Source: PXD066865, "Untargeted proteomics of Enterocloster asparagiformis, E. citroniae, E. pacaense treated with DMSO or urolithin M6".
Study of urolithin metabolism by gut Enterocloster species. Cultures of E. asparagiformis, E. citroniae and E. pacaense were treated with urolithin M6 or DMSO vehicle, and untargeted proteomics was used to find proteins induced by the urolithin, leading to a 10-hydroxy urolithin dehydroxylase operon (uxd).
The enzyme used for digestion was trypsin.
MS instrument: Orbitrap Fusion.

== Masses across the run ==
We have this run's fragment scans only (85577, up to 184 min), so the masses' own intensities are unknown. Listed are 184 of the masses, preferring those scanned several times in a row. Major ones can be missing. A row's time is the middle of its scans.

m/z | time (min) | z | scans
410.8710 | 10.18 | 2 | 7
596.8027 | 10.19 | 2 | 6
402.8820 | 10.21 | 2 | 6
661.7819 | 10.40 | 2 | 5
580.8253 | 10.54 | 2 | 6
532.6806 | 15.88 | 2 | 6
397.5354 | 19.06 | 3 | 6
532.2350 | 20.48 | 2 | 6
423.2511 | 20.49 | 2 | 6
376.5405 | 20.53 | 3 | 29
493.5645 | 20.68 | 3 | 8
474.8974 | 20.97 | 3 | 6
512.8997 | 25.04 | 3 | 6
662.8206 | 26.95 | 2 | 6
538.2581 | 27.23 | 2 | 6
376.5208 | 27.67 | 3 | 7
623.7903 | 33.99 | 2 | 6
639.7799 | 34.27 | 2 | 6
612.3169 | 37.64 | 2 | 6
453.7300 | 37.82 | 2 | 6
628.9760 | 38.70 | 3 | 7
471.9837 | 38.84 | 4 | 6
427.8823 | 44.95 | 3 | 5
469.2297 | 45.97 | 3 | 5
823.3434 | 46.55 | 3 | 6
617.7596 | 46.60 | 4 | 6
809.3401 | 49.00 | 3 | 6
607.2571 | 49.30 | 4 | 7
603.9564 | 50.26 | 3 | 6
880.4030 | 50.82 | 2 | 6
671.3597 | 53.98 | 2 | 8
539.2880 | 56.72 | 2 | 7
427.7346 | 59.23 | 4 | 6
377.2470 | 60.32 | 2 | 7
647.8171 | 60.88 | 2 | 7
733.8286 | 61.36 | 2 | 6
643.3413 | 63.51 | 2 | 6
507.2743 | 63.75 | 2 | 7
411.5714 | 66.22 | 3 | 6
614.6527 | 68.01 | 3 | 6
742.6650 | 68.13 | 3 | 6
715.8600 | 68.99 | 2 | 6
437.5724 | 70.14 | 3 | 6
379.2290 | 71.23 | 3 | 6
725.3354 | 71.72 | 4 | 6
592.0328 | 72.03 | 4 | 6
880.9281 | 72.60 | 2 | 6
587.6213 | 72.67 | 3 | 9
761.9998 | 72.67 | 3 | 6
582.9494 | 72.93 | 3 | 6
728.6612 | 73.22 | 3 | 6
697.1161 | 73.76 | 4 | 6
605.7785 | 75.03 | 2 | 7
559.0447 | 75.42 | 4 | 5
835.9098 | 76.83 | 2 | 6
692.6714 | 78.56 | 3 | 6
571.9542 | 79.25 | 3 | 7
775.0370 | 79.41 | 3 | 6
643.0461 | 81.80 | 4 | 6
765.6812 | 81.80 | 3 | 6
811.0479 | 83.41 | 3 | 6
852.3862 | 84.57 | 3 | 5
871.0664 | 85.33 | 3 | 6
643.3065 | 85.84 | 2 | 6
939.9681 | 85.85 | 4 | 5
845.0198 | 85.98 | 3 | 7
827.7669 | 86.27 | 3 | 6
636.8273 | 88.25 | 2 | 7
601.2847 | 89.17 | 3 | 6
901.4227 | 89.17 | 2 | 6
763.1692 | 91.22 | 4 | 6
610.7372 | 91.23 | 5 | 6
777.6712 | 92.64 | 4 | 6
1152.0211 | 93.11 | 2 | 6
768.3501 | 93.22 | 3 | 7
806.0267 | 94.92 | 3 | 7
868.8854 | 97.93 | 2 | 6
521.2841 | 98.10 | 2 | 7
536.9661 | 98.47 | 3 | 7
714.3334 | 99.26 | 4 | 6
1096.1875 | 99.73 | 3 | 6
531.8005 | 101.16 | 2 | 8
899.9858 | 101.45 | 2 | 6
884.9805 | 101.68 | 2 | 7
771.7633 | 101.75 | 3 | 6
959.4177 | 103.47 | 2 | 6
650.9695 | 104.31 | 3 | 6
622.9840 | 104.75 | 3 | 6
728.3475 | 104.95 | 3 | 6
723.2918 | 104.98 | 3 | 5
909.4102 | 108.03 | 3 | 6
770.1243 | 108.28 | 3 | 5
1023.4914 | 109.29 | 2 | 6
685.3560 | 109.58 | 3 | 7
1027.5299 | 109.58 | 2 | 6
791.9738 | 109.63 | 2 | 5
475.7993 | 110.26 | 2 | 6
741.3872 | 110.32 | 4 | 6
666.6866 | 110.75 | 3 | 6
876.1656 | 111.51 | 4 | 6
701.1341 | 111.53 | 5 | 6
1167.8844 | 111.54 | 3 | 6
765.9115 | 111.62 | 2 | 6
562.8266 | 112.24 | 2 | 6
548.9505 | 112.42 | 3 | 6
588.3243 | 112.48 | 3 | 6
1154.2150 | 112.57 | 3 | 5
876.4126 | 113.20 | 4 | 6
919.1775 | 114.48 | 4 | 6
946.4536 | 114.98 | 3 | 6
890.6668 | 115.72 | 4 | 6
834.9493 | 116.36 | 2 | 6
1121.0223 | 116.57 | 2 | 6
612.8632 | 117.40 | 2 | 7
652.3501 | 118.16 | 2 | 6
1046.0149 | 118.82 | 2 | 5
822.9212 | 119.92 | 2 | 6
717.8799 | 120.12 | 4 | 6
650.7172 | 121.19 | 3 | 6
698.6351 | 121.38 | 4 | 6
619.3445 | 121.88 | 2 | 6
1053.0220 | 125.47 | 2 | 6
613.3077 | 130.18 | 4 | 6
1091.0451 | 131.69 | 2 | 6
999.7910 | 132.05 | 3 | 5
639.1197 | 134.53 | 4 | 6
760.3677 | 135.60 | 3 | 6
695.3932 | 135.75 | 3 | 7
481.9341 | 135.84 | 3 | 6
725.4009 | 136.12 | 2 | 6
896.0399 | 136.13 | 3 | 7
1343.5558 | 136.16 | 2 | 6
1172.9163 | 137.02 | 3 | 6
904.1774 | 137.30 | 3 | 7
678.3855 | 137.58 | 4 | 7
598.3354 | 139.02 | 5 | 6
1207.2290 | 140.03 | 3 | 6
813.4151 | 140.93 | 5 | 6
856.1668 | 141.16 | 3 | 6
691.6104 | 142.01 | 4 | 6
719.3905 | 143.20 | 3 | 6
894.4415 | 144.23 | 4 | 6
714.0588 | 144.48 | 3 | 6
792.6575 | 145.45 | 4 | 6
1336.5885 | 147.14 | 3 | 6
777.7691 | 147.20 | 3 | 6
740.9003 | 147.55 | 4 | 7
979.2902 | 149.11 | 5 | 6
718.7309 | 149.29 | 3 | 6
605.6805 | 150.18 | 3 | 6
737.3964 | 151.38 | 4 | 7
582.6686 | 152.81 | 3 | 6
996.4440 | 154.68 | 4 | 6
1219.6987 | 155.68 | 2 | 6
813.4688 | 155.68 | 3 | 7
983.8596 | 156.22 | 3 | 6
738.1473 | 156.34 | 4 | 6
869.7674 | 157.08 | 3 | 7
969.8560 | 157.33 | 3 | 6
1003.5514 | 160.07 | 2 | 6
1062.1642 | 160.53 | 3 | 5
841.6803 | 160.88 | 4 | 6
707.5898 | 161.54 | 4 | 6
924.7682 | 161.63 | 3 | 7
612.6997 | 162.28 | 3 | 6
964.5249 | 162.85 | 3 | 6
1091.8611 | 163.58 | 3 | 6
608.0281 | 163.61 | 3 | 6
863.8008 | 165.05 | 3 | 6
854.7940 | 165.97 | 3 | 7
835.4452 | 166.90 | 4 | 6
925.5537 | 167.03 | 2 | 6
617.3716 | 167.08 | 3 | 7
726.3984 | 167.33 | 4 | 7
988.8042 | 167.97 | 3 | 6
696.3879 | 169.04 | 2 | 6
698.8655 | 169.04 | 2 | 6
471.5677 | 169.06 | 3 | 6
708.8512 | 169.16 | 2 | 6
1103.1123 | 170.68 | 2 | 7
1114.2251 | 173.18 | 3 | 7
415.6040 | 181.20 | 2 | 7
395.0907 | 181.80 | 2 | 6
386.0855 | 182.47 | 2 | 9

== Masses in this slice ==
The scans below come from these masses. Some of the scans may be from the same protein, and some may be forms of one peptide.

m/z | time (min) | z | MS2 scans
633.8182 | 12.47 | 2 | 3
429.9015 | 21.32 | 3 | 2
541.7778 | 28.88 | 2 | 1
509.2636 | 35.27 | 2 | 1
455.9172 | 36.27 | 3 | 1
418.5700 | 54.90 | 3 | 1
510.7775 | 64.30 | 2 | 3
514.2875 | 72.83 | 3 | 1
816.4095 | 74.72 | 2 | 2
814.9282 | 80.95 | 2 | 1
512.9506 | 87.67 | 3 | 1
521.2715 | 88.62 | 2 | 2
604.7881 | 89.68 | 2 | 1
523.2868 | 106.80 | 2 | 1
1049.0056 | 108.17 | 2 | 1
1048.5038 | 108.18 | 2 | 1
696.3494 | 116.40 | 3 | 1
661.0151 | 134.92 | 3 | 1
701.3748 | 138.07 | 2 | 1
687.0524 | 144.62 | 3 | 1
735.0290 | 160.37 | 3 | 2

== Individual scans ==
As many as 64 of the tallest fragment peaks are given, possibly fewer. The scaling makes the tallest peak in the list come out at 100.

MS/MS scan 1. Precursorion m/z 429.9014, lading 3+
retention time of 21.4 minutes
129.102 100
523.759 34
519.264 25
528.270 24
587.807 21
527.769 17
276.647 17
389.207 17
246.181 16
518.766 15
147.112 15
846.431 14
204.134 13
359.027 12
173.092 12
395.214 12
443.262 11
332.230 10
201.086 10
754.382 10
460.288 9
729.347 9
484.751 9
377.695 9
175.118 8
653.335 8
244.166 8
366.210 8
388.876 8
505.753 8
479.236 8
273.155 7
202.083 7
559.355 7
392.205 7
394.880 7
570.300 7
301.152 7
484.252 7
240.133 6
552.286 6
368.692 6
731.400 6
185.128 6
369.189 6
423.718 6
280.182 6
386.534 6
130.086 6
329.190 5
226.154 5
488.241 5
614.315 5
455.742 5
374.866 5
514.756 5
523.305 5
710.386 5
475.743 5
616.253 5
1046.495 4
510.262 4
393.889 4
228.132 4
Best candidate: not identified

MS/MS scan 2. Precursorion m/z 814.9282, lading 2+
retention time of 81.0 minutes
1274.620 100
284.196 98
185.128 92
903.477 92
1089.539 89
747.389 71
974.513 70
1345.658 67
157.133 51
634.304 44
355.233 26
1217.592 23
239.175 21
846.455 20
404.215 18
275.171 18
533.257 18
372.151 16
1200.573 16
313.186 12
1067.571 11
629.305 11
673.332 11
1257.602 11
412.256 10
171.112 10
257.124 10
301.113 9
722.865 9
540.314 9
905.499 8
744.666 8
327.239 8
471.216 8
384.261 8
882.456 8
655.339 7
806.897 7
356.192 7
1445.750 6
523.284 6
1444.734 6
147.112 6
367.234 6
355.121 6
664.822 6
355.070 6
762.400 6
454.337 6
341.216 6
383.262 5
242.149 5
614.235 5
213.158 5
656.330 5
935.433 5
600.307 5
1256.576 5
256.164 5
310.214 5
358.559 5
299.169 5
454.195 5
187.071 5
Best candidate: ALVAGQDAGVLTEEGAK
Assignment confidence: 0.99
Fragment assignments:
1274.620 100 y13
284.196 98 b3
185.128 92 b2
903.477 92 y9
1089.539 89 y11
747.389 71 y7
974.513 70 y10
1345.658 67 y14
157.133 51 a2
634.304 44 y6
355.233 26 b4
1217.592 23 y12
239.175 21 unassigned
846.455 20 y8
404.215 18 y4
275.171 18 y3
533.257 18 y5
372.151 16 internal-AGQD
1200.573 16 y12-NH3
313.186 12 unassigned
1067.571 11 unassigned
629.305 11 y13-NH3++
673.332 11 y14++
1257.602 11 y13-NH3
412.256 10 b5
171.112 10 internal-VA
257.124 10 internal-AGQ
301.113 9 internal-GQD
722.865 9 y15++
540.314 9 b6
905.499 8 unassigned
744.666 8 unassigned
327.239 8 a4
471.216 8 unassigned
384.261 8 a5
882.456 8 unassigned
655.339 7 b7
806.897 7 unassigned
356.192 7 internal-VAGQ
1445.750 6 unassigned
523.284 6 b6-NH3
1444.734 6 y15
147.112 6 y1
367.234 6 unassigned
355.121 6 unassigned
664.822 6 y14-NH3++
355.070 6 unassigned
762.400 6 unassigned
454.337 6 unassigned
341.216 6 internal-LVAG
383.262 5 unassigned
242.149 5 unassigned
614.235 5 unassigned
213.158 5 internal-LV
656.330 5 unassigned
935.433 5 unassigned
600.307 5 unassigned
1256.576 5 unassigned
256.164 5 unassigned
310.214 5 unassigned
358.559 5 unassigned
299.169 5 unassigned
454.195 5 unassigned
187.071 5 internal-DA

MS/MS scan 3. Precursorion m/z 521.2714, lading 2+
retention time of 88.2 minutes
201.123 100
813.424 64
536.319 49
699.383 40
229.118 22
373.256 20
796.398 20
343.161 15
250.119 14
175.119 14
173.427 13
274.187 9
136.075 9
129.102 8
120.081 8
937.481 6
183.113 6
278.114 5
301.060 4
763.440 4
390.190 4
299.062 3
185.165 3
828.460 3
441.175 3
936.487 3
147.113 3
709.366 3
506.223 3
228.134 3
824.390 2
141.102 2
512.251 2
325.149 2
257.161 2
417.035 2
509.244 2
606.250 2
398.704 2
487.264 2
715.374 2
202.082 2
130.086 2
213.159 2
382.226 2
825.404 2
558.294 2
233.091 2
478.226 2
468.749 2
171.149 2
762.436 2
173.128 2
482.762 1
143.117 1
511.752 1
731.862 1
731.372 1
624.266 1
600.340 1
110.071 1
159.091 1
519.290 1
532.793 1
Best candidate: DLNYYVVR
Assignment confidence: 0.99
Fragment assignments:
201.123 100 a2
813.424 64 y6
536.319 49 y4
699.383 40 y5
229.118 22 b2
373.256 20 y3
796.398 20 y6-NH3
343.161 15 b3
250.119 14 internal-NY-CO
175.119 14 y1
173.427 13 unassigned
274.187 9 y2
136.075 9 Y immonium
129.102 8 unassigned
120.081 8 unassigned
937.481 6 unassigned
183.113 6 unassigned
278.114 5 internal-NY
301.060 4 unassigned
763.440 4 unassigned
390.190 4 unassigned
299.062 3 unassigned
185.165 3 unassigned
828.460 3 unassigned
441.175 3 internal-NYY
936.487 3 unassigned
147.113 3 unassigned
709.366 3 unassigned
506.223 3 b4
228.134 3 internal-LN
824.390 2 unassigned
141.102 2 unassigned
512.251 2 unassigned
325.149 2 b3-H2O
257.161 2 y2-NH3
417.035 2 unassigned
509.244 2 unassigned
606.250 2 unassigned
398.704 2 y6-NH3++
487.264 2 unassigned
715.374 2 unassigned
202.082 2 unassigned
130.086 2 unassigned
213.159 2 unassigned
382.226 2 unassigned
825.404 2 unassigned
558.294 2 unassigned
233.091 2 unassigned
478.226 2 a4
468.749 2 unassigned
171.149 2 unassigned
762.436 2 unassigned
173.128 2 unassigned
482.762 1 unassigned
143.117 1 unassigned
511.752 1 unassigned
731.862 1 unassigned
731.372 1 unassigned
624.266 1 unassigned
600.340 1 unassigned
110.071 1 unassigned
159.091 1 unassigned
519.290 1 y4-NH3
532.793 1 unassigned

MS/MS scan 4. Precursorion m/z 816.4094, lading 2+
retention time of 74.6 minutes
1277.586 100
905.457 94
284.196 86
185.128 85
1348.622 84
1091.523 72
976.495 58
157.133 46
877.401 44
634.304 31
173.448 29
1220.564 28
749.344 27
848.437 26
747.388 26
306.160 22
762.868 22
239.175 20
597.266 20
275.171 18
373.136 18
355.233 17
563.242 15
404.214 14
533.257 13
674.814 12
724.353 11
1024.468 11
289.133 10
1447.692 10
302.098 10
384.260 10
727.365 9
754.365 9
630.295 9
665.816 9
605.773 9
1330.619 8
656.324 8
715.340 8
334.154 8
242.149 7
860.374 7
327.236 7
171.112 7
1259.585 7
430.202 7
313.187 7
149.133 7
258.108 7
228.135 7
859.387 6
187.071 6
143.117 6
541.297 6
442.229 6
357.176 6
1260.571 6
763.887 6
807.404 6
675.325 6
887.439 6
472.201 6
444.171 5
Best candidate: ALVAGEDAGTLTEEGAK
Assignment confidence: 0.99
Fragment assignments:
1277.586 100 y13
905.457 94 y9
284.196 86 b3
185.128 85 b2
1348.622 84 y14
1091.523 72 y11
976.495 58 y10
157.133 46 a2
877.401 44 unassigned
634.304 31 y6
173.448 29 unassigned
1220.564 28 y12
749.344 27 unassigned
848.437 26 y8
747.388 26 y7
306.160 22 unassigned
762.868 22 unassigned
239.175 20 unassigned
597.266 20 unassigned
275.171 18 y3
373.136 18 internal-AGED
355.233 17 b4
563.242 15 unassigned
404.214 14 y4
533.257 13 y5
674.814 12 y14++
724.353 11 y15++
1024.468 11 unassigned
289.133 10 unassigned
1447.692 10 y15
302.098 10 internal-GED
384.260 10 unassigned
727.365 9 b8
754.365 9 unassigned
630.295 9 y13-H2O++
665.816 9 y14-H2O++
605.773 9 unassigned
1330.619 8 y14-H2O
656.324 8 b7
715.340 8 y15-H2O++
334.154 8 unassigned
242.149 7 unassigned
860.374 7 unassigned
327.236 7 a4
171.112 7 internal-VA
1259.585 7 y13-H2O
430.202 7 unassigned
313.187 7 unassigned
149.133 7 unassigned
258.108 7 internal-AGE
228.135 7 internal-VAG
859.387 6 unassigned
187.071 6 internal-GE
143.117 6 internal-VA-CO
541.297 6 b6
442.229 6 unassigned
357.176 6 internal-VAGE
1260.571 6 unassigned
763.887 6 unassigned
807.404 6 prec-H2O++
675.325 6 unassigned
887.439 6 y9-H2O
472.201 6 unassigned
444.171 5 unassigned

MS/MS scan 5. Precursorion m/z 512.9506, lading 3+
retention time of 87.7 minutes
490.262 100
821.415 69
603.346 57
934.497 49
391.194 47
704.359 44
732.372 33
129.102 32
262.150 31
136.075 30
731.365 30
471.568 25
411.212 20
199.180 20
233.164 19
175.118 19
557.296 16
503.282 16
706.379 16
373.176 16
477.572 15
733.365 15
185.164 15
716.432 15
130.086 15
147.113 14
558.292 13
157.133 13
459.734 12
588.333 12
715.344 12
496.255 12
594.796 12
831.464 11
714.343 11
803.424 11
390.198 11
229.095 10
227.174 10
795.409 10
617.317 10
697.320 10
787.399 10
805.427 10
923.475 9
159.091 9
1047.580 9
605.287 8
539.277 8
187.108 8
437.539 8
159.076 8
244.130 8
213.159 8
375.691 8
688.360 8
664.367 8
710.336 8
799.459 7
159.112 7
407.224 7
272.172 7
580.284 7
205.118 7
Best candidate: LLEHNVDILVESR
Assignment confidence: 0.99
Fragment assignments:
490.262 100 y4
821.415 69 b7
603.346 57 y5
934.497 49 b8
391.194 47 y3
704.359 44 unassigned
732.372 33 unassigned
129.102 32 unassigned
262.150 31 y2
136.075 30 unassigned
731.365 30 unassigned
471.568 25 unassigned
411.212 20 b7++
199.180 20 a2
233.164 19 unassigned
175.118 19 y1
557.296 16 unassigned
503.282 16 unassigned
706.379 16 b6
373.176 16 unassigned
477.572 15 unassigned
733.365 15 unassigned
185.164 15 internal-LV-CO
716.432 15 y6
130.086 15 unassigned
147.113 14 unassigned
558.292 13 unassigned
157.133 13 unassigned
459.734 12 unassigned
588.333 12 unassigned
715.344 12 unassigned
496.255 12 unassigned
594.796 12 unassigned
831.464 11 y7
714.343 11 unassigned
803.424 11 unassigned
390.198 11 unassigned
229.095 10 unassigned
227.174 10 b2
795.409 10 unassigned
617.317 10 unassigned
697.320 10 unassigned
787.399 10 unassigned
805.427 10 unassigned
923.475 9 unassigned
159.091 9 unassigned
1047.580 9 b9
605.287 8 unassigned
539.277 8 unassigned
187.108 8 unassigned
437.539 8 unassigned
159.076 8 unassigned
244.130 8 unassigned
213.159 8 internal-LV
375.691 8 unassigned
688.360 8 unassigned
664.367 8 unassigned
710.336 8 unassigned
799.459 7 unassigned
159.112 7 unassigned
407.224 7 y7-H2O++
272.172 7 unassigned
580.284 7 unassigned
205.118 7 unassigned

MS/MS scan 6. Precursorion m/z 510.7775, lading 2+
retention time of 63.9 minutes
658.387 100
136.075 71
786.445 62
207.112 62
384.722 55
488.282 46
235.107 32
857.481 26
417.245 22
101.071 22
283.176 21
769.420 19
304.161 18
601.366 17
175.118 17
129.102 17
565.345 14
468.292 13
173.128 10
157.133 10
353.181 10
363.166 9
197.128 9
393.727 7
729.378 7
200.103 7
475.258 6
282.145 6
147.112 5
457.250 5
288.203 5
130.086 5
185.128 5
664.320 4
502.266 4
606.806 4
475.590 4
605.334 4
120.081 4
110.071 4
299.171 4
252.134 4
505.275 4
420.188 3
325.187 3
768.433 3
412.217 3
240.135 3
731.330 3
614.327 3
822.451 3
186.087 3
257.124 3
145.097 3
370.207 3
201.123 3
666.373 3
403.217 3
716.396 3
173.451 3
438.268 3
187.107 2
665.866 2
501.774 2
Best candidate: YAQGLAIER
Assignment confidence: 0.99
Fragment assignments:
658.387 100 y6
136.075 71 Y immonium
786.445 62 y7
207.112 62 a2
384.722 55 y7-H2O++
488.282 46 y4
235.107 32 b2
857.481 26 y8
417.245 22 y3
101.071 22 Q immonium
283.176 21 unassigned
769.420 19 y7-NH3
304.161 18 y2
601.366 17 y5
175.118 17 y1
129.102 17 unassigned
565.345 14 unassigned
468.292 13 unassigned
173.128 10 unassigned
157.133 10 internal-LA-CO
353.181 10 unassigned
363.166 9 b3
197.128 9 unassigned
393.727 7 y7++
729.378 7 unassigned
200.103 7 internal-AQ
475.258 6 unassigned
282.145 6 unassigned
147.112 5 unassigned
457.250 5 unassigned
288.203 5 unassigned
130.086 5 unassigned
185.128 5 internal-LA
664.320 4 unassigned
502.266 4 prec-NH3++
606.806 4 unassigned
475.590 4 unassigned
605.334 4 unassigned
120.081 4 unassigned
110.071 4 unassigned
299.171 4 internal-QGL
252.134 4 unassigned
505.275 4 unassigned
420.188 3 b4
325.187 3 unassigned
768.433 3 y7-H2O
412.217 3 unassigned
240.135 3 unassigned
731.330 3 unassigned
614.327 3 unassigned
822.451 3 unassigned
186.087 3 internal-QG
257.124 3 internal-AQG
145.097 3 unassigned
370.207 3 internal-AQGL
201.123 3 unassigned
666.373 3 unassigned
403.217 3 unassigned
716.396 3 unassigned
173.451 3 unassigned
438.268 3 unassigned
187.107 2 unassigned
665.866 2 unassigned
501.774 2 prec-H2O++

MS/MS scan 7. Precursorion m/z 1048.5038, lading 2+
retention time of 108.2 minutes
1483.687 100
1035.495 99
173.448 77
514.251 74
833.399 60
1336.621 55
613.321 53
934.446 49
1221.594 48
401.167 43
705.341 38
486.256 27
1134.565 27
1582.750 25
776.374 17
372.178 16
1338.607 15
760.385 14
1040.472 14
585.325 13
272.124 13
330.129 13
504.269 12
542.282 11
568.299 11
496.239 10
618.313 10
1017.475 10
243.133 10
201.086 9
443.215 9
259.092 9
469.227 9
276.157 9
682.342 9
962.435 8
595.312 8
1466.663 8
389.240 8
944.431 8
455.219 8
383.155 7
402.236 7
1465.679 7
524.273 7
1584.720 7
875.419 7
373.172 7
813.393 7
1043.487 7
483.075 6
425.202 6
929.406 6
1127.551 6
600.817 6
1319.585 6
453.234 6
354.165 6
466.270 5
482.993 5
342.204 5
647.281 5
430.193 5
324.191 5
Best candidate: AAEELVFDSVTTGASNDIEK
Assignment confidence: 0.99
Fragment assignments:
1483.687 100 y14
1035.495 99 y10
173.448 77 unassigned
514.251 74 b5
833.399 60 y8
1336.621 55 y13
613.321 53 b6
934.446 49 y9
1221.594 48 y12
401.167 43 b4
705.341 38 y6
486.256 27 y4-H2O
1134.565 27 y11
1582.750 25 y15
776.374 17 y7
372.178 16 internal-EEL
1338.607 15 unassigned
760.385 14 b7
1040.472 14 unassigned
585.325 13 a6
272.124 13 b3
330.129 13 internal-AEE
504.269 12 y4
542.282 11 unassigned
568.299 11 unassigned
496.239 10 b5-H2O
618.313 10 y5
1017.475 10 y10-H2O
243.133 10 internal-EL
201.086 9 internal-AE
443.215 9 internal-AEEL
259.092 9 internal-EE
469.227 9 unassigned
276.157 9 y2
682.342 9 unassigned
962.435 8 b9
595.312 8 b6-H2O
1466.663 8 y14-NH3
389.240 8 y3
944.431 8 b9-H2O
455.219 8 unassigned
383.155 7 b4-H2O
402.236 7 unassigned
1465.679 7 y14-H2O
524.273 7 unassigned
1584.720 7 unassigned
875.419 7 b8
373.172 7 a4
813.393 7 unassigned
1043.487 7 unassigned
483.075 6 unassigned
425.202 6 unassigned
929.406 6 unassigned
1127.551 6 unassigned
600.817 6 unassigned
1319.585 6 y13-NH3
453.234 6 unassigned
354.165 6 internal-EEL-H2O
466.270 5 unassigned
482.993 5 unassigned
342.204 5 internal-ELV
647.281 5 unassigned
430.193 5 internal-SNDI
324.191 5 internal-ELV-H2O

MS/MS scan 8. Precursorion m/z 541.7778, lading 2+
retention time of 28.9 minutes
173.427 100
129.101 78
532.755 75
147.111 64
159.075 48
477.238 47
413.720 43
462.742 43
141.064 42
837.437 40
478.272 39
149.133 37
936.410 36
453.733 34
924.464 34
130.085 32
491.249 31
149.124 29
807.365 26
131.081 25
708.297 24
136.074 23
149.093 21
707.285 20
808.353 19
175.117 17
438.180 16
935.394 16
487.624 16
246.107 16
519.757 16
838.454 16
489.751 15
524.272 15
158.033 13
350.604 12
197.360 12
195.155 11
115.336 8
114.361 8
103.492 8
Best candidate: TGSGYNDLKK
Assignment confidence: 0.85
Fragment assignments:
173.427 100 unassigned
129.101 78 y1-H2O
532.755 75 unassigned
147.111 64 y1
159.075 48 b2
477.238 47 unassigned
413.720 43 unassigned
462.742 43 y8++
141.064 42 b2-H2O
837.437 40 y7
478.272 39 unassigned
149.133 37 unassigned
936.410 36 unassigned
453.733 34 y8-H2O++
924.464 34 y8
130.085 32 y1-NH3
491.249 31 y9++
149.124 29 unassigned
807.365 26 unassigned
131.081 25 a2
708.297 24 unassigned
136.074 23 Y immonium
149.093 21 unassigned
707.285 20 unassigned
808.353 19 unassigned
175.117 17 unassigned
438.180 16 unassigned
935.394 16 unassigned
487.624 16 unassigned
246.107 16 b3
519.757 16 unassigned
838.454 16 unassigned
489.751 15 unassigned
524.272 15 unassigned
158.033 13 unassigned
350.604 12 unassigned
197.360 12 unassigned
195.155 11 unassigned
115.336 8 unassigned
114.361 8 unassigned
103.492 8 unassigned

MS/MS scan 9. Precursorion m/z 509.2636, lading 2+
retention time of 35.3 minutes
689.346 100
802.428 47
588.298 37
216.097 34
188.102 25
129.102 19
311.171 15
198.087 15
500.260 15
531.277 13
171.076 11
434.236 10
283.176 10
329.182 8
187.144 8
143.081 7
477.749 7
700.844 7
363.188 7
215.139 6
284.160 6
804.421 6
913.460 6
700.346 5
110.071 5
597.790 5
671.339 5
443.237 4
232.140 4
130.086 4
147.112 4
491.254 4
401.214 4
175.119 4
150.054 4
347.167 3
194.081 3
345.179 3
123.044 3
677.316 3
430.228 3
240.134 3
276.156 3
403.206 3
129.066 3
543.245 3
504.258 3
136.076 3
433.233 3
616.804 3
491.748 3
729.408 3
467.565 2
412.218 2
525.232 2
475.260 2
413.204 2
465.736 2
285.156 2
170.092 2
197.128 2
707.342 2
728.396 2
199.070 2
Best candidate: NTITGPASEK
Assignment confidence: 0.99
Fragment assignments:
689.346 100 y7
802.428 47 y8
588.298 37 y6
216.097 34 b2
188.102 25 a2
129.102 19 y1-H2O
311.171 15 b3-H2O
198.087 15 b2-H2O
500.260 15 prec-H2O++
531.277 13 y5
171.076 11 unassigned
434.236 10 unassigned
283.176 10 unassigned
329.182 8 b3
187.144 8 internal-TI-CO
143.081 7 unassigned
477.749 7 unassigned
700.844 7 unassigned
363.188 7 y3
215.139 6 internal-TI
284.160 6 unassigned
804.421 6 unassigned
913.460 6 unassigned
700.346 5 unassigned
110.071 5 unassigned
597.790 5 unassigned
671.339 5 y7-H2O
443.237 4 y9-H2O++
232.140 4 unassigned
130.086 4 y1-NH3
147.112 4 y1
491.254 4 unassigned
401.214 4 unassigned
175.119 4 unassigned
150.054 4 unassigned
347.167 3 unassigned
194.081 3 unassigned
345.179 3 y7++
123.044 3 unassigned
677.316 3 unassigned
430.228 3 b4
240.134 3 unassigned
276.156 3 y2
403.206 3 unassigned
129.066 3 unassigned
543.245 3 unassigned
504.258 3 unassigned
136.076 3 unassigned
433.233 3 unassigned
616.804 3 unassigned
491.748 3 unassigned
729.408 3 unassigned
467.565 2 unassigned
412.218 2 b4-H2O
525.232 2 unassigned
475.260 2 unassigned
413.204 2 b4-NH3
465.736 2 unassigned
285.156 2 unassigned
170.092 2 unassigned
197.128 2 internal-TI-H2O
707.342 2 unassigned
728.396 2 unassigned
199.070 2 b2-NH3

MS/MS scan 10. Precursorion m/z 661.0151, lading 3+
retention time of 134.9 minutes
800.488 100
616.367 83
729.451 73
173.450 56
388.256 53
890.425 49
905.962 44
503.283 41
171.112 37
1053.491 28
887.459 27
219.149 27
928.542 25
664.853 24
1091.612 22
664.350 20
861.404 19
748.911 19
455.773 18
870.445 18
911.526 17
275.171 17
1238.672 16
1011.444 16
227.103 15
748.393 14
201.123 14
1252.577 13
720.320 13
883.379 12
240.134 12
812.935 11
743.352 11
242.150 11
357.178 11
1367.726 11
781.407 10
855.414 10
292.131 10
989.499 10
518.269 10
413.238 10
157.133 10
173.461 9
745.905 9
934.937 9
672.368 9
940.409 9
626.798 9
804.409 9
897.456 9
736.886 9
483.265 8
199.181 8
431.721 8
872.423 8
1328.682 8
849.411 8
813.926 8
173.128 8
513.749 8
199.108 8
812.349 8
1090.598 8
Best candidate: unknown

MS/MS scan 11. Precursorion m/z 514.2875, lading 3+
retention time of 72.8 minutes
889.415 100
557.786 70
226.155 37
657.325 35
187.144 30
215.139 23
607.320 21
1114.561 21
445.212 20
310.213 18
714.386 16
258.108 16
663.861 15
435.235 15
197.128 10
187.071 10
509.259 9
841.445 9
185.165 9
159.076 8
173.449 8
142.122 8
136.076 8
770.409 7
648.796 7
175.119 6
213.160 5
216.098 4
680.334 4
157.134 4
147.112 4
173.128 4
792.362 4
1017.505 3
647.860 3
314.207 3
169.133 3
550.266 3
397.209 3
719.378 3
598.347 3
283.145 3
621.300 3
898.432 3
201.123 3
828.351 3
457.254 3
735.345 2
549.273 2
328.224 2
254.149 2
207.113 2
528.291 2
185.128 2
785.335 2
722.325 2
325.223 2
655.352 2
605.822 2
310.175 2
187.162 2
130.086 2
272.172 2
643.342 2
Best candidate: ITLVPKPGNADYPR
Assignment confidence: 0.99
Fragment assignments:
889.415 100 y8
557.786 70 y10++
226.155 37 internal-PK
657.325 35 unassigned
187.144 30 a2
215.139 23 b2
607.320 21 y11++
1114.561 21 y10
445.212 20 y8++
310.213 18 b3-H2O
714.386 16 y13++
258.108 16 unassigned
663.861 15 y12++
435.235 15 y3
197.128 10 b2-H2O
187.071 10 internal-AD
509.259 9 y9++
841.445 9 unassigned
185.165 9 internal-LV-CO
159.076 8 internal-AD-CO
173.449 8 unassigned
142.122 8 unassigned
136.076 8 Y immonium
770.409 7 unassigned
648.796 7 unassigned
175.119 6 y1
213.160 5 internal-LV
216.098 4 unassigned
680.334 4 unassigned
157.134 4 unassigned
147.112 4 unassigned
173.128 4 unassigned
792.362 4 y7
1017.505 3 y9
647.860 3 unassigned
314.207 3 internal-TLV
169.133 3 unassigned
550.266 3 y4
397.209 3 unassigned
719.378 3 unassigned
598.347 3 unassigned
283.145 3 unassigned
621.300 3 y5
898.432 3 unassigned
201.123 3 unassigned
828.351 3 unassigned
457.254 3 unassigned
735.345 2 y6
549.273 2 y10-NH3++
328.224 2 b3
254.149 2 unassigned
207.113 2 unassigned
528.291 2 unassigned
185.128 2 unassigned
785.335 2 unassigned
722.325 2 unassigned
325.223 2 internal-VPK
655.352 2 y12-NH3++
605.822 2 unassigned
310.175 2 unassigned
187.162 2 unassigned
130.086 2 unassigned
272.172 2 y2
643.342 2 unassigned

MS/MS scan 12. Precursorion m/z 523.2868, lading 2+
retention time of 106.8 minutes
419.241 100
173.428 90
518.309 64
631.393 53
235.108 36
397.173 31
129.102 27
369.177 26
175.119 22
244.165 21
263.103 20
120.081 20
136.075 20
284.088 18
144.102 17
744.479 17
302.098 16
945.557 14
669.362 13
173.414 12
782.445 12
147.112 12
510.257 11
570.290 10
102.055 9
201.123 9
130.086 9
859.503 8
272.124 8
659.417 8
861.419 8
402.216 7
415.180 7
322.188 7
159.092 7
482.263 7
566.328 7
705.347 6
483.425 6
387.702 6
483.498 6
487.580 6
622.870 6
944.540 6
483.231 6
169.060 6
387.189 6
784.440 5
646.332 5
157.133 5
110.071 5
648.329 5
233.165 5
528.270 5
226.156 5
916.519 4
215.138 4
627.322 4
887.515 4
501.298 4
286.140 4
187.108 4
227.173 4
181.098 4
Best candidate: EGDLLVPFR
Assignment confidence: 0.99
Fragment assignments:
419.241 100 y3
173.428 90 unassigned
518.309 64 y4
631.393 53 y5
235.108 36 unassigned
397.173 31 b4-H2O
129.102 27 unassigned
369.177 26 unassigned
175.119 22 y1
244.165 21 unassigned
263.103 20 unassigned
120.081 20 F immonium
136.075 20 unassigned
284.088 18 b3-H2O
144.102 17 unassigned
744.479 17 y6
302.098 16 b3
945.557 14 unassigned
669.362 13 unassigned
173.414 12 unassigned
782.445 12 unassigned
147.112 12 unassigned
510.257 11 b5-H2O
570.290 10 unassigned
102.055 9 a1
201.123 9 unassigned
130.086 9 unassigned
859.503 8 y7
272.124 8 unassigned
659.417 8 unassigned
861.419 8 unassigned
402.216 7 y3-NH3
415.180 7 b4
322.188 7 y2
159.092 7 unassigned
482.263 7 unassigned
566.328 7 unassigned
705.347 6 unassigned
483.425 6 unassigned
387.702 6 unassigned
483.498 6 unassigned
487.580 6 unassigned
622.870 6 unassigned
944.540 6 unassigned
483.231 6 unassigned
169.060 6 b2-H2O
387.189 6 a4
784.440 5 unassigned
646.332 5 unassigned
157.133 5 unassigned
110.071 5 unassigned
648.329 5 unassigned
233.165 5 unassigned
528.270 5 b5
226.156 5 unassigned
916.519 4 y8
215.138 4 unassigned
627.322 4 unassigned
887.515 4 unassigned
501.298 4 unassigned
286.140 4 internal-GDL
187.108 4 unassigned
227.173 4 unassigned
181.098 4 unassigned

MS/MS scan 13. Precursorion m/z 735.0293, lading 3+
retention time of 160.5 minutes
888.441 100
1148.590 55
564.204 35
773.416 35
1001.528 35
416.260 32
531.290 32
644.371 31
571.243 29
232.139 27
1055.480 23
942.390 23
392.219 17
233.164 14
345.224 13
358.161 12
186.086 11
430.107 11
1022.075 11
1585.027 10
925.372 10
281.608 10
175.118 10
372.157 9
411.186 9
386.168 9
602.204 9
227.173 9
Best candidate: NAAENAPC[+58.0055]IIFIDEIDAIGR
Assignment confidence: 0.90
Fragment assignments:
888.441 100 y8
1148.590 55 y10
564.204 35 unassigned
773.416 35 y7
1001.528 35 y9
416.260 32 y4
531.290 32 y5
644.371 31 y6
571.243 29 b6
232.139 27 y2
1055.480 23 b10
942.390 23 b9
392.219 17 unassigned
233.164 14 unassigned
345.224 13 y3
358.161 12 internal-IDE
186.086 11 b2
430.107 11 unassigned
1022.075 11 unassigned
1585.027 10 unassigned
925.372 10 b9-NH3
281.608 10 unassigned
175.118 10 y1
372.157 9 internal-PC[+58.0055]I
411.186 9 unassigned
386.168 9 b4
602.204 9 unassigned
227.173 9 internal-II

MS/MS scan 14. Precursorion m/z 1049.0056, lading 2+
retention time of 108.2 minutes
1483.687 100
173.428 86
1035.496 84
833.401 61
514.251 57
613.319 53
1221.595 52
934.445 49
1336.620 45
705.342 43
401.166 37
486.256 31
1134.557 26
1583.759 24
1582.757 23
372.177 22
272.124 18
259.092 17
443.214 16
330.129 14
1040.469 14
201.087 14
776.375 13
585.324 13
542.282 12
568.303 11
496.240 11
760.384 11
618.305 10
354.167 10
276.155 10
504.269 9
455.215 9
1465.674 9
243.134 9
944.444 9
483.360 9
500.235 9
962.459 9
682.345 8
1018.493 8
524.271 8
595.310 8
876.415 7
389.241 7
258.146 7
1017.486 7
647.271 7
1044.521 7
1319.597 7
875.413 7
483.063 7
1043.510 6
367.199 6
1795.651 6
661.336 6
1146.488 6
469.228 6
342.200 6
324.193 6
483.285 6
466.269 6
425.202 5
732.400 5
Best candidate: AAEELVFDSVTTGASNDIEK isolated at M+1
Assignment confidence: 0.99
Fragment assignments:
1483.687 100 y14
173.428 86 unassigned
1035.496 84 y10
833.401 61 y8
514.251 57 b5
613.319 53 b6
1221.595 52 y12
934.445 49 y9
1336.620 45 y13
705.342 43 y6
401.166 37 b4
486.256 31 y4-H2O
1134.557 26 y11
1583.759 24 y15 isotope
1582.757 23 y15
372.177 22 internal-EEL
272.124 18 b3
259.092 17 internal-EE
443.214 16 internal-AEEL
330.129 14 internal-AEE
1040.469 14 unassigned
201.087 14 internal-AE
776.375 13 y7
585.324 13 a6
542.282 12 unassigned
568.303 11 unassigned
496.240 11 b5-H2O
760.384 11 b7
618.305 10 y5
354.167 10 internal-EEL-H2O
276.155 10 y2
504.269 9 y4
455.215 9 unassigned
1465.674 9 y14-H2O
243.134 9 internal-EL
944.444 9 b9-H2O
483.360 9 unassigned
500.235 9 unassigned
962.459 9 unassigned
682.345 8 unassigned
1018.493 8 y10-H2O isotope
524.271 8 unassigned
595.310 8 b6-H2O
876.415 7 b8 isotope
389.241 7 y3
258.146 7 y2-H2O
1017.486 7 y10-H2O
647.271 7 unassigned
1044.521 7 b10-H2O isotope
1319.597 7 y13-NH3
875.413 7 b8
483.063 7 unassigned
1043.510 6 b10-H2O
367.199 6 unassigned
1795.651 6 unassigned
661.336 6 unassigned
1146.488 6 unassigned
469.228 6 unassigned
342.200 6 internal-ELV
324.193 6 internal-ELV-H2O
483.285 6 unassigned
466.269 6 unassigned
425.202 5 unassigned
732.400 5 unassigned

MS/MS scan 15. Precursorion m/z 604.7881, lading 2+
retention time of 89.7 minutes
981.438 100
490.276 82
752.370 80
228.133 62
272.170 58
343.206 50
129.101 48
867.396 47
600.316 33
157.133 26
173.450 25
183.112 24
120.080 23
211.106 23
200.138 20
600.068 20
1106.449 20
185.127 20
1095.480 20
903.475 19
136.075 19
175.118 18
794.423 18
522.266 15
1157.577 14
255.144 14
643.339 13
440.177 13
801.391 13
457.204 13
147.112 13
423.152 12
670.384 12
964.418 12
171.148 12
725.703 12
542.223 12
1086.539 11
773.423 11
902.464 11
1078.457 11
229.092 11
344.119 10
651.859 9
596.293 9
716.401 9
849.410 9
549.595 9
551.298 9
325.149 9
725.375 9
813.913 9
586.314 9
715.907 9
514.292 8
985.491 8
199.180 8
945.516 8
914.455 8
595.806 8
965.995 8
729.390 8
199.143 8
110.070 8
Best candidate: LNNDFDFAPR
Assignment confidence: 0.99
Fragment assignments:
981.438 100 y8
490.276 82 y4
752.370 80 y6
228.133 62 b2
272.170 58 y2
343.206 50 y3
129.101 48 unassigned
867.396 47 y7
600.316 33 unassigned
157.133 26 unassigned
173.450 25 unassigned
183.112 24 unassigned
120.080 23 F immonium
211.106 23 b2-NH3
200.138 20 a2
600.068 20 unassigned
1106.449 20 unassigned
185.127 20 unassigned
1095.480 20 y9
903.475 19 unassigned
136.075 19 unassigned
175.118 18 y1
794.423 18 unassigned
522.266 15 unassigned
1157.577 14 unassigned
255.144 14 y2-NH3
643.339 13 unassigned
440.177 13 b4-NH3
801.391 13 unassigned
457.204 13 b4
147.112 13 unassigned
423.152 12 unassigned
670.384 12 unassigned
964.418 12 y8-NH3
171.148 12 unassigned
725.703 12 unassigned
542.223 12 unassigned
1086.539 11 unassigned
773.423 11 unassigned
902.464 11 unassigned
1078.457 11 y9-NH3
229.092 11 internal-NN
344.119 10 internal-NND
651.859 9 unassigned
596.293 9 unassigned
716.401 9 unassigned
849.410 9 unassigned
549.595 9 unassigned
551.298 9 unassigned
325.149 9 b3-NH3
725.375 9 unassigned
813.913 9 unassigned
586.314 9 unassigned
715.907 9 unassigned
514.292 8 unassigned
985.491 8 unassigned
199.180 8 unassigned
945.516 8 unassigned
914.455 8 unassigned
595.806 8 unassigned
965.995 8 unassigned
729.390 8 unassigned
199.143 8 unassigned
110.070 8 unassigned

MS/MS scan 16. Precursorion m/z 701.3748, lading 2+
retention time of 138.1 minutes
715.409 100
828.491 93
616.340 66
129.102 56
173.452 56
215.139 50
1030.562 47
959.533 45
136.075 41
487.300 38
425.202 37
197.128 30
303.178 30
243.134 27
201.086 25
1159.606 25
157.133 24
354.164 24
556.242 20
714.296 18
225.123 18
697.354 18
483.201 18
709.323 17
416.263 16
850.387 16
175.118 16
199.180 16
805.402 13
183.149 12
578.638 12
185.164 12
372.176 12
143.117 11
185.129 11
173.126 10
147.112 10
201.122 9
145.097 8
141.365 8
Best candidate: ELEAMLVEALAGR
Assignment confidence: 0.99
Fragment assignments:
715.409 100 y7
828.491 93 y8
616.340 66 y6
129.102 56 unassigned
173.452 56 unassigned
215.139 50 a2
1030.562 47 y10
959.533 45 y9
136.075 41 unassigned
487.300 38 y5
425.202 37 b4-H2O
197.128 30 unassigned
303.178 30 y3
243.134 27 b2
201.086 25 internal-EA
1159.606 25 y11
157.133 24 internal-AL-CO
354.164 24 b3-H2O
556.242 20 b5-H2O
714.296 18 unassigned
225.123 18 b2-H2O
697.354 18 unassigned
483.201 18 unassigned
709.323 17 unassigned
416.263 16 y4
850.387 16 unassigned
175.118 16 y1
199.180 16 unassigned
805.402 13 unassigned
183.149 12 unassigned
578.638 12 unassigned
185.164 12 unassigned
372.176 12 b3
143.117 11 unassigned
185.129 11 internal-AL
173.126 10 unassigned
147.112 10 unassigned
201.122 9 unassigned
145.097 8 unassigned
141.365 8 unassigned

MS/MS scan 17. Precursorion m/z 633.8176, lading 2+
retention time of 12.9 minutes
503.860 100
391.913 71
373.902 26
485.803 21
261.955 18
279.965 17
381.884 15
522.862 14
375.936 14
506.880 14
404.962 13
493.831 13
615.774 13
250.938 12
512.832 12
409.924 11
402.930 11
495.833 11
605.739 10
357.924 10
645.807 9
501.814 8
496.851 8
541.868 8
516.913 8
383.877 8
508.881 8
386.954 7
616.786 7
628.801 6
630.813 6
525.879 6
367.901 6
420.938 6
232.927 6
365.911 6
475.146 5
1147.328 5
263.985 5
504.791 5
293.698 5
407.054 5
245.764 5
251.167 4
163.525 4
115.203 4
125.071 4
Best candidate: no confident match

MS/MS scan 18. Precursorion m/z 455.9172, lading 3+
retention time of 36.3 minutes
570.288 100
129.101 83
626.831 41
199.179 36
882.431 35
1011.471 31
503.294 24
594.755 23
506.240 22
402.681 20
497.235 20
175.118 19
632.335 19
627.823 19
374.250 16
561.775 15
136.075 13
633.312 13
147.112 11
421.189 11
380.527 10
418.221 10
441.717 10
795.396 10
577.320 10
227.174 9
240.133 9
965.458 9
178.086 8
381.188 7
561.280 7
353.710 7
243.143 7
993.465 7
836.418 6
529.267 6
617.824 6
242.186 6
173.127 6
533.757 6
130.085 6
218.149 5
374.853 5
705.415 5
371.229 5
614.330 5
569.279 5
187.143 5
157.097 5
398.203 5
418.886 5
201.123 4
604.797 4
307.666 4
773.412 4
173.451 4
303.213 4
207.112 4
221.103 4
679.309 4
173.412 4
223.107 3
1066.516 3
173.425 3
Best candidate: ILKESYEEAKR
Assignment confidence: 0.99
Fragment assignments:
570.288 100 y9++
129.101 83 unassigned
626.831 41 y10++
199.179 36 a2
882.431 35 y7
1011.471 31 y8
503.294 24 y4
594.755 23 unassigned
506.240 22 y8++
402.681 20 unassigned
497.235 20 y8-H2O++
175.118 19 y1
632.335 19 y5
627.823 19 unassigned
374.250 16 y3
561.775 15 y9-NH3++
136.075 13 Y immonium
633.312 13 unassigned
147.112 11 unassigned
421.189 11 unassigned
380.527 10 y9+++
418.221 10 y10+++
441.717 10 y7++
795.396 10 y6
577.320 10 unassigned
227.174 9 b2
240.133 9 unassigned
965.458 9 unassigned
178.086 8 unassigned
381.188 7 unassigned
561.280 7 y9-H2O++
353.710 7 unassigned
243.143 7 y4-H2O++
993.465 7 y8-H2O
836.418 6 unassigned
529.267 6 unassigned
617.824 6 y10-H2O++
242.186 6 internal-LK
173.127 6 unassigned
533.757 6 unassigned
130.085 6 unassigned
218.149 5 unassigned
374.853 5 unassigned
705.415 5 unassigned
371.229 5 internal-LKE
614.330 5 y5-H2O
569.279 5 unassigned
187.143 5 unassigned
157.097 5 unassigned
398.203 5 y6++
418.886 5 unassigned
201.123 4 unassigned
604.797 4 unassigned
307.666 4 y5-H2O++
773.412 4 unassigned
173.451 4 unassigned
303.213 4 y2
207.112 4 unassigned
221.103 4 unassigned
679.309 4 unassigned
173.412 4 unassigned
223.107 3 unassigned
1066.516 3 unassigned
173.425 3 unassigned

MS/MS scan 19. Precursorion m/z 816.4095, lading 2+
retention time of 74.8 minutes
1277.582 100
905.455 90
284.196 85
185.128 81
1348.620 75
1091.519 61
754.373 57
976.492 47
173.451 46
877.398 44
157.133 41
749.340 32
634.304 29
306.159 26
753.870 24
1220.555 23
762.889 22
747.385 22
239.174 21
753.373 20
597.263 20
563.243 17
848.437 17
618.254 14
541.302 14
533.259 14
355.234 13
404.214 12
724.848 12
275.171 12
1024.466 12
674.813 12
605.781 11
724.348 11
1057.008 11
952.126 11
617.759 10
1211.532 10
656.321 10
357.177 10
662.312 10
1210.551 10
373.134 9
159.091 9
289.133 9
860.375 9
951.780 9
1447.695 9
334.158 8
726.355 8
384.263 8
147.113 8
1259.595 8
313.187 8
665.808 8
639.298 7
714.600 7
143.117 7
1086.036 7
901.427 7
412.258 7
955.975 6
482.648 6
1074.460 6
Same precursor as scan 4 and at about the same time. Recurring here: scan 4's y10, y11, y12, y13, y14, y14++, y15 and y15++.
Best candidate: ALVAGEDAGTLTEEGAK
Assignment confidence: 0.99
Fragment assignments:
1277.582 100 y13
905.455 90 y9
284.196 85 b3
185.128 81 b2
1348.620 75 y14
1091.519 61 y11
754.373 57 unassigned
976.492 47 y10
173.451 46 unassigned
877.398 44 unassigned
157.133 41 a2
749.340 32 unassigned
634.304 29 y6
306.159 26 unassigned
753.870 24 unassigned
1220.555 23 y12
762.889 22 unassigned
747.385 22 y7
239.174 21 unassigned
753.373 20 unassigned
597.263 20 unassigned
563.243 17 unassigned
848.437 17 y8
618.254 14 unassigned
541.302 14 b6
533.259 14 y5
355.234 13 b4
404.214 12 y4
724.848 12 y15++ isotope
275.171 12 y3
1024.466 12 unassigned
674.813 12 y14++
605.781 11 unassigned
724.348 11 y15++
1057.008 11 unassigned
952.126 11 unassigned
617.759 10 unassigned
1211.532 10 unassigned
656.321 10 b7
357.177 10 internal-VAGE
662.312 10 unassigned
1210.551 10 unassigned
373.134 9 internal-AGED
159.091 9 unassigned
289.133 9 unassigned
860.375 9 unassigned
951.780 9 unassigned
1447.695 9 y15
334.158 8 unassigned
726.355 8 unassigned
384.263 8 unassigned
147.113 8 y1
1259.595 8 unassigned
313.187 8 unassigned
665.808 8 y14-H2O++
639.298 7 y13++
714.600 7 unassigned
143.117 7 unassigned
1086.036 7 unassigned
901.427 7 unassigned
412.258 7 b5
955.975 6 unassigned
482.648 6 unassigned
1074.460 6 unassigned

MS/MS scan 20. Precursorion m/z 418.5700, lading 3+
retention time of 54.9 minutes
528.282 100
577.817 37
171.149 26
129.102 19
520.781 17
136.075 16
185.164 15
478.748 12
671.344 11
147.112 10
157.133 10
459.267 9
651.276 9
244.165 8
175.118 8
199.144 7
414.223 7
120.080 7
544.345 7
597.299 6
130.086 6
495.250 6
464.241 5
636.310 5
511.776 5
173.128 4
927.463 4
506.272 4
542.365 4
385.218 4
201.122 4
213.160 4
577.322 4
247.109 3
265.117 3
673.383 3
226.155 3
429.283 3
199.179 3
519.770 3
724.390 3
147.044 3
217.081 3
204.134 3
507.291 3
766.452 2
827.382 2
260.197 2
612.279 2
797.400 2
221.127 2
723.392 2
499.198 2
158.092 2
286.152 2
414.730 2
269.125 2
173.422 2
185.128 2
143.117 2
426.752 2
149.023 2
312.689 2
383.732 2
Best candidate: VVVERPDLNGR
Assignment confidence: 0.99
Fragment assignments:
528.282 100 y9++
577.817 37 y10++
171.149 26 a2
129.102 19 unassigned
520.781 17 unassigned
136.075 16 unassigned
185.164 15 unassigned
478.748 12 y8++
671.344 11 y6
147.112 10 unassigned
157.133 10 unassigned
459.267 9 y4
651.276 9 unassigned
244.165 8 unassigned
175.118 8 y1
199.144 7 b2
414.223 7 y7++
120.080 7 unassigned
544.345 7 unassigned
597.299 6 unassigned
130.086 6 unassigned
495.250 6 unassigned
464.241 5 unassigned
636.310 5 unassigned
511.776 5 unassigned
173.128 4 unassigned
927.463 4 unassigned
506.272 4 unassigned
542.365 4 unassigned
385.218 4 internal-VER
201.122 4 unassigned
213.160 4 unassigned
577.322 4 unassigned
247.109 3 unassigned
265.117 3 unassigned
673.383 3 unassigned
226.155 3 unassigned
429.283 3 unassigned
199.179 3 unassigned
519.770 3 y9-NH3++
724.390 3 unassigned
147.044 3 unassigned
217.081 3 unassigned
204.134 3 unassigned
507.291 3 unassigned
766.452 2 unassigned
827.382 2 unassigned
260.197 2 unassigned
612.279 2 unassigned
797.400 2 unassigned
221.127 2 unassigned
723.392 2 unassigned
499.198 2 unassigned
158.092 2 y1-NH3
286.152 2 internal-ER
414.730 2 unassigned
269.125 2 unassigned
173.422 2 unassigned
185.128 2 unassigned
143.117 2 unassigned
426.752 2 unassigned
149.023 2 unassigned
312.689 2 unassigned
383.732 2 unassigned

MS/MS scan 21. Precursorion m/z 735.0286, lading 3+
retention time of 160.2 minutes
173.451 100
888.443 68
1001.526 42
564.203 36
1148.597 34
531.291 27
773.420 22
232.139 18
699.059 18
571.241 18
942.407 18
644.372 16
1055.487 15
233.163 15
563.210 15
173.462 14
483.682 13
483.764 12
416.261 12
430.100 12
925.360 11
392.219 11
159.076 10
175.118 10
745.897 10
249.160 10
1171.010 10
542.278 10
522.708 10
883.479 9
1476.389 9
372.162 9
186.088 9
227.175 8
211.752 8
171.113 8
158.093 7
The same precursor as scan 13 and at about the same time. The peaks in common include scan 13's y2, y4, y5, y6, y7, y8, y9 and y10.
Best candidate: NAAENAPC[+58.0055]IIFIDEIDAIGR
Assignment confidence: 0.90
Fragment assignments:
173.451 100 unassigned
888.443 68 y8
1001.526 42 y9
564.203 36 unassigned
1148.597 34 y10
531.291 27 y5
773.420 22 y7
232.139 18 y2
699.059 18 unassigned
571.241 18 b6
942.407 18 b9
644.372 16 y6
1055.487 15 b10
233.163 15 unassigned
563.210 15 unassigned
173.462 14 unassigned
483.682 13 unassigned
483.764 12 unassigned
416.261 12 y4
430.100 12 unassigned
925.360 11 b9-NH3
392.219 11 unassigned
159.076 10 unassigned
175.118 10 y1
745.897 10 unassigned
249.160 10 unassigned
1171.010 10 unassigned
542.278 10 unassigned
522.708 10 unassigned
883.479 9 unassigned
1476.389 9 unassigned
372.162 9 internal-PC[+58.0055]I
186.088 9 b2
227.175 8 internal-II
211.752 8 unassigned
171.113 8 internal-IG
158.093 7 a2

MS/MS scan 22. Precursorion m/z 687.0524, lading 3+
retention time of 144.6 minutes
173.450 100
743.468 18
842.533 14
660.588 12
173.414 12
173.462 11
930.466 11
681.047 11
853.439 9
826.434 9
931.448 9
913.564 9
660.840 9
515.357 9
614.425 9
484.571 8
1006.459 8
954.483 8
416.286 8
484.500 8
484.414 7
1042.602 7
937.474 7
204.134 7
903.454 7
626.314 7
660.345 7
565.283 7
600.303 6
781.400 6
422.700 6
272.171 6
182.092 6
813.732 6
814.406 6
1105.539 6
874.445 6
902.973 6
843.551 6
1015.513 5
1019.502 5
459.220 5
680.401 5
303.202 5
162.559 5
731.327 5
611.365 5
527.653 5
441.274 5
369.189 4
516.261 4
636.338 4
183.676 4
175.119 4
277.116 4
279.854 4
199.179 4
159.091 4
Best candidate: QAVSQKDLFEAVEVVLVGK
Assignment confidence: 0.99
Fragment assignments:
173.450 100 unassigned
743.468 18 y7
842.533 14 y8
660.588 12 unassigned
173.414 12 unassigned
173.462 11 unassigned
930.466 11 unassigned
681.047 11 prec-H2O+++
853.439 9 b8-NH3
826.434 9 unassigned
931.448 9 unassigned
913.564 9 y9
660.840 9 unassigned
515.357 9 y5
614.425 9 y6
484.571 8 unassigned
1006.459 8 unassigned
954.483 8 unassigned
416.286 8 y4
484.500 8 unassigned
484.414 7 unassigned
1042.602 7 y10
937.474 7 unassigned
204.134 7 y2
903.454 7 unassigned
626.314 7 unassigned
660.345 7 unassigned
565.283 7 b10-NH3++
600.303 6 b11-H2O++
781.400 6 unassigned
422.700 6 unassigned
272.171 6 unassigned
182.092 6 b2-H2O
813.732 6 unassigned
814.406 6 unassigned
1105.539 6 unassigned
874.445 6 unassigned
902.973 6 unassigned
843.551 6 unassigned
1015.513 5 unassigned
1019.502 5 unassigned
459.220 5 internal-SQKD
680.401 5 unassigned
303.202 5 y3
162.559 5 unassigned
731.327 5 unassigned
611.365 5 unassigned
527.653 5 unassigned
441.274 5 unassigned
369.189 4 unassigned
516.261 4 unassigned
636.338 4 unassigned
183.676 4 unassigned
175.119 4 unassigned
277.116 4 unassigned
279.854 4 unassigned
199.179 4 unassigned
159.091 4 unassigned

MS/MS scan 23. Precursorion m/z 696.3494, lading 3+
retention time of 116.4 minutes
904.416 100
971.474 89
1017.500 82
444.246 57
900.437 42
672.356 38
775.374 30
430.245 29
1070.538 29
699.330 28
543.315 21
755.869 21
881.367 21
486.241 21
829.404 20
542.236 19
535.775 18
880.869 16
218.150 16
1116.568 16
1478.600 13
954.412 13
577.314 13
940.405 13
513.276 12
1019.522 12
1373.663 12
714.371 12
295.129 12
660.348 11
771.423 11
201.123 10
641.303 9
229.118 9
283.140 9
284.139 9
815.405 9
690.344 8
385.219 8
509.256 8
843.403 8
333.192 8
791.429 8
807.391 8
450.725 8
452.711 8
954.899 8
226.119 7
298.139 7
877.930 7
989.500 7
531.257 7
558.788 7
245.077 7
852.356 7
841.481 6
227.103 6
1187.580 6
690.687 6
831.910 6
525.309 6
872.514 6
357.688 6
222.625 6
Best candidate: RIDQFDELVAGEHFPWK
Assignment confidence: 0.99
Fragment assignments:
904.416 100 b7
971.474 89 y8
1017.500 82 b8
444.246 57 unassigned
900.437 42 y7
672.356 38 unassigned
775.374 30 b6
430.245 29 y3
1070.538 29 y9
699.330 28 unassigned
543.315 21 unassigned
755.869 21 b13++
881.367 21 unassigned
486.241 21 y8++
829.404 20 b14++
542.236 19 unassigned
535.775 18 y9++
880.869 16 unassigned
218.150 16 unassigned
1116.568 16 b9
1478.600 13 unassigned
954.412 13 unassigned
577.314 13 y4
940.405 13 unassigned
513.276 12 b4
1019.522 12 unassigned
1373.663 12 b12
714.371 12 y5
295.129 12 unassigned
660.348 11 b5
771.423 11 unassigned
201.123 10 internal-ID-CO
641.303 9 unassigned
229.118 9 internal-ID
283.140 9 unassigned
284.139 9 internal-PW
815.405 9 unassigned
690.344 8 prec-H2O+++
385.219 8 b3
509.256 8 b8++
843.403 8 unassigned
333.192 8 y2
791.429 8 unassigned
807.391 8 unassigned
450.725 8 y7++
452.711 8 b7++
954.899 8 unassigned
226.119 7 unassigned
298.139 7 unassigned
877.930 7 b15++
989.500 7 a8
531.257 7 unassigned
558.788 7 b9++
245.077 7 internal-DE
852.356 7 unassigned
841.481 6 unassigned
227.103 6 unassigned
1187.580 6 unassigned
690.687 6 unassigned
831.910 6 unassigned
525.309 6 unassigned
872.514 6 unassigned
357.688 6 y5++
222.625 6 unassigned

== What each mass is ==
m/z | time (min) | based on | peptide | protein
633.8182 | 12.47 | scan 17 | unknown | -
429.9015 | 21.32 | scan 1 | unknown | -
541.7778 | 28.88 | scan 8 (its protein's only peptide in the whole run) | TGSGYNDLKK | dxs (rests on one peptide)
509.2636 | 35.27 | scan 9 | NTITGPASEK | Sugar (Pentulose or hexulose) kinase (A0ABV2FYC4)
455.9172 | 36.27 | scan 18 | ILKESYEEAKR | ftsH
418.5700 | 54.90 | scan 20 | VVVERPDLNGR | ftsH
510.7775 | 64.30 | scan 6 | YAQGLAIER | Sugar (Pentulose or hexulose) kinase (A0ABV2FYC4)
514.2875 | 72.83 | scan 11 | ITLVPKPGNADYPR | ftsH
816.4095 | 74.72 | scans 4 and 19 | ALVAGEDAGTLTEEGAK | Sugar (Pentulose or hexulose) kinase (A0ABV2FYC4)
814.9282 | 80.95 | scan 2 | ALVAGQDAGVLTEEGAK | a variant or close relative of Sugar (Pentulose or hexulose) kinase (A0ABV2FYC4)
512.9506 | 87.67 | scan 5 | LLEHNVDILVESR | ftsH
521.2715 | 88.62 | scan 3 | DLNYYVVR | ftsH
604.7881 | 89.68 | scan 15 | LNNDFDFAPR | ftsH
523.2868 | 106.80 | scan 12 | EGDLLVPFR | Sugar (Pentulose or hexulose) kinase (A0ABV2FYC4)
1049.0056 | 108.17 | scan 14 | AAEELVFDSVTTGASNDIEK isolated at M+1 | ftsH
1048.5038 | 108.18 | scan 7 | AAEELVFDSVTTGASNDIEK | ftsH
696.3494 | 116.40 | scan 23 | RIDQFDELVAGEHFPWK | Sugar (Pentulose or hexulose) kinase (A0ABV2FYC4)
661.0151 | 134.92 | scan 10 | unknown | -
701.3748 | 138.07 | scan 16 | ELEAMLVEALAGR | ftsH
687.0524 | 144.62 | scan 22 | QAVSQKDLFEAVEVVLVGK | ftsH
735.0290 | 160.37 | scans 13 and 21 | NAAENAPC[+58.0055]IIFIDEIDAIGR | ftsH

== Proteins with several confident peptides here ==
- Scans 2, 4, 6, 9, 12, 19 and 23: 6 peptides of Sugar (Pentulose or hexulose) kinase (ABID13_002673, A0ABV2FYC4, Enterocloster citroniae) or of its close relatives.
- Scans 3, 5, 7, 11, 13, 14, 15, 16, 18, 20, 21 and 22: 10 peptides of ATP-dependent zinc metalloprotease FtsH (ftsH, C0CXD4, [Clostridium] asparagiforme). These scans cover residues 72-116, 259-278, 336-346, 397-415, 481-513 and 567-577 of its 797 residues.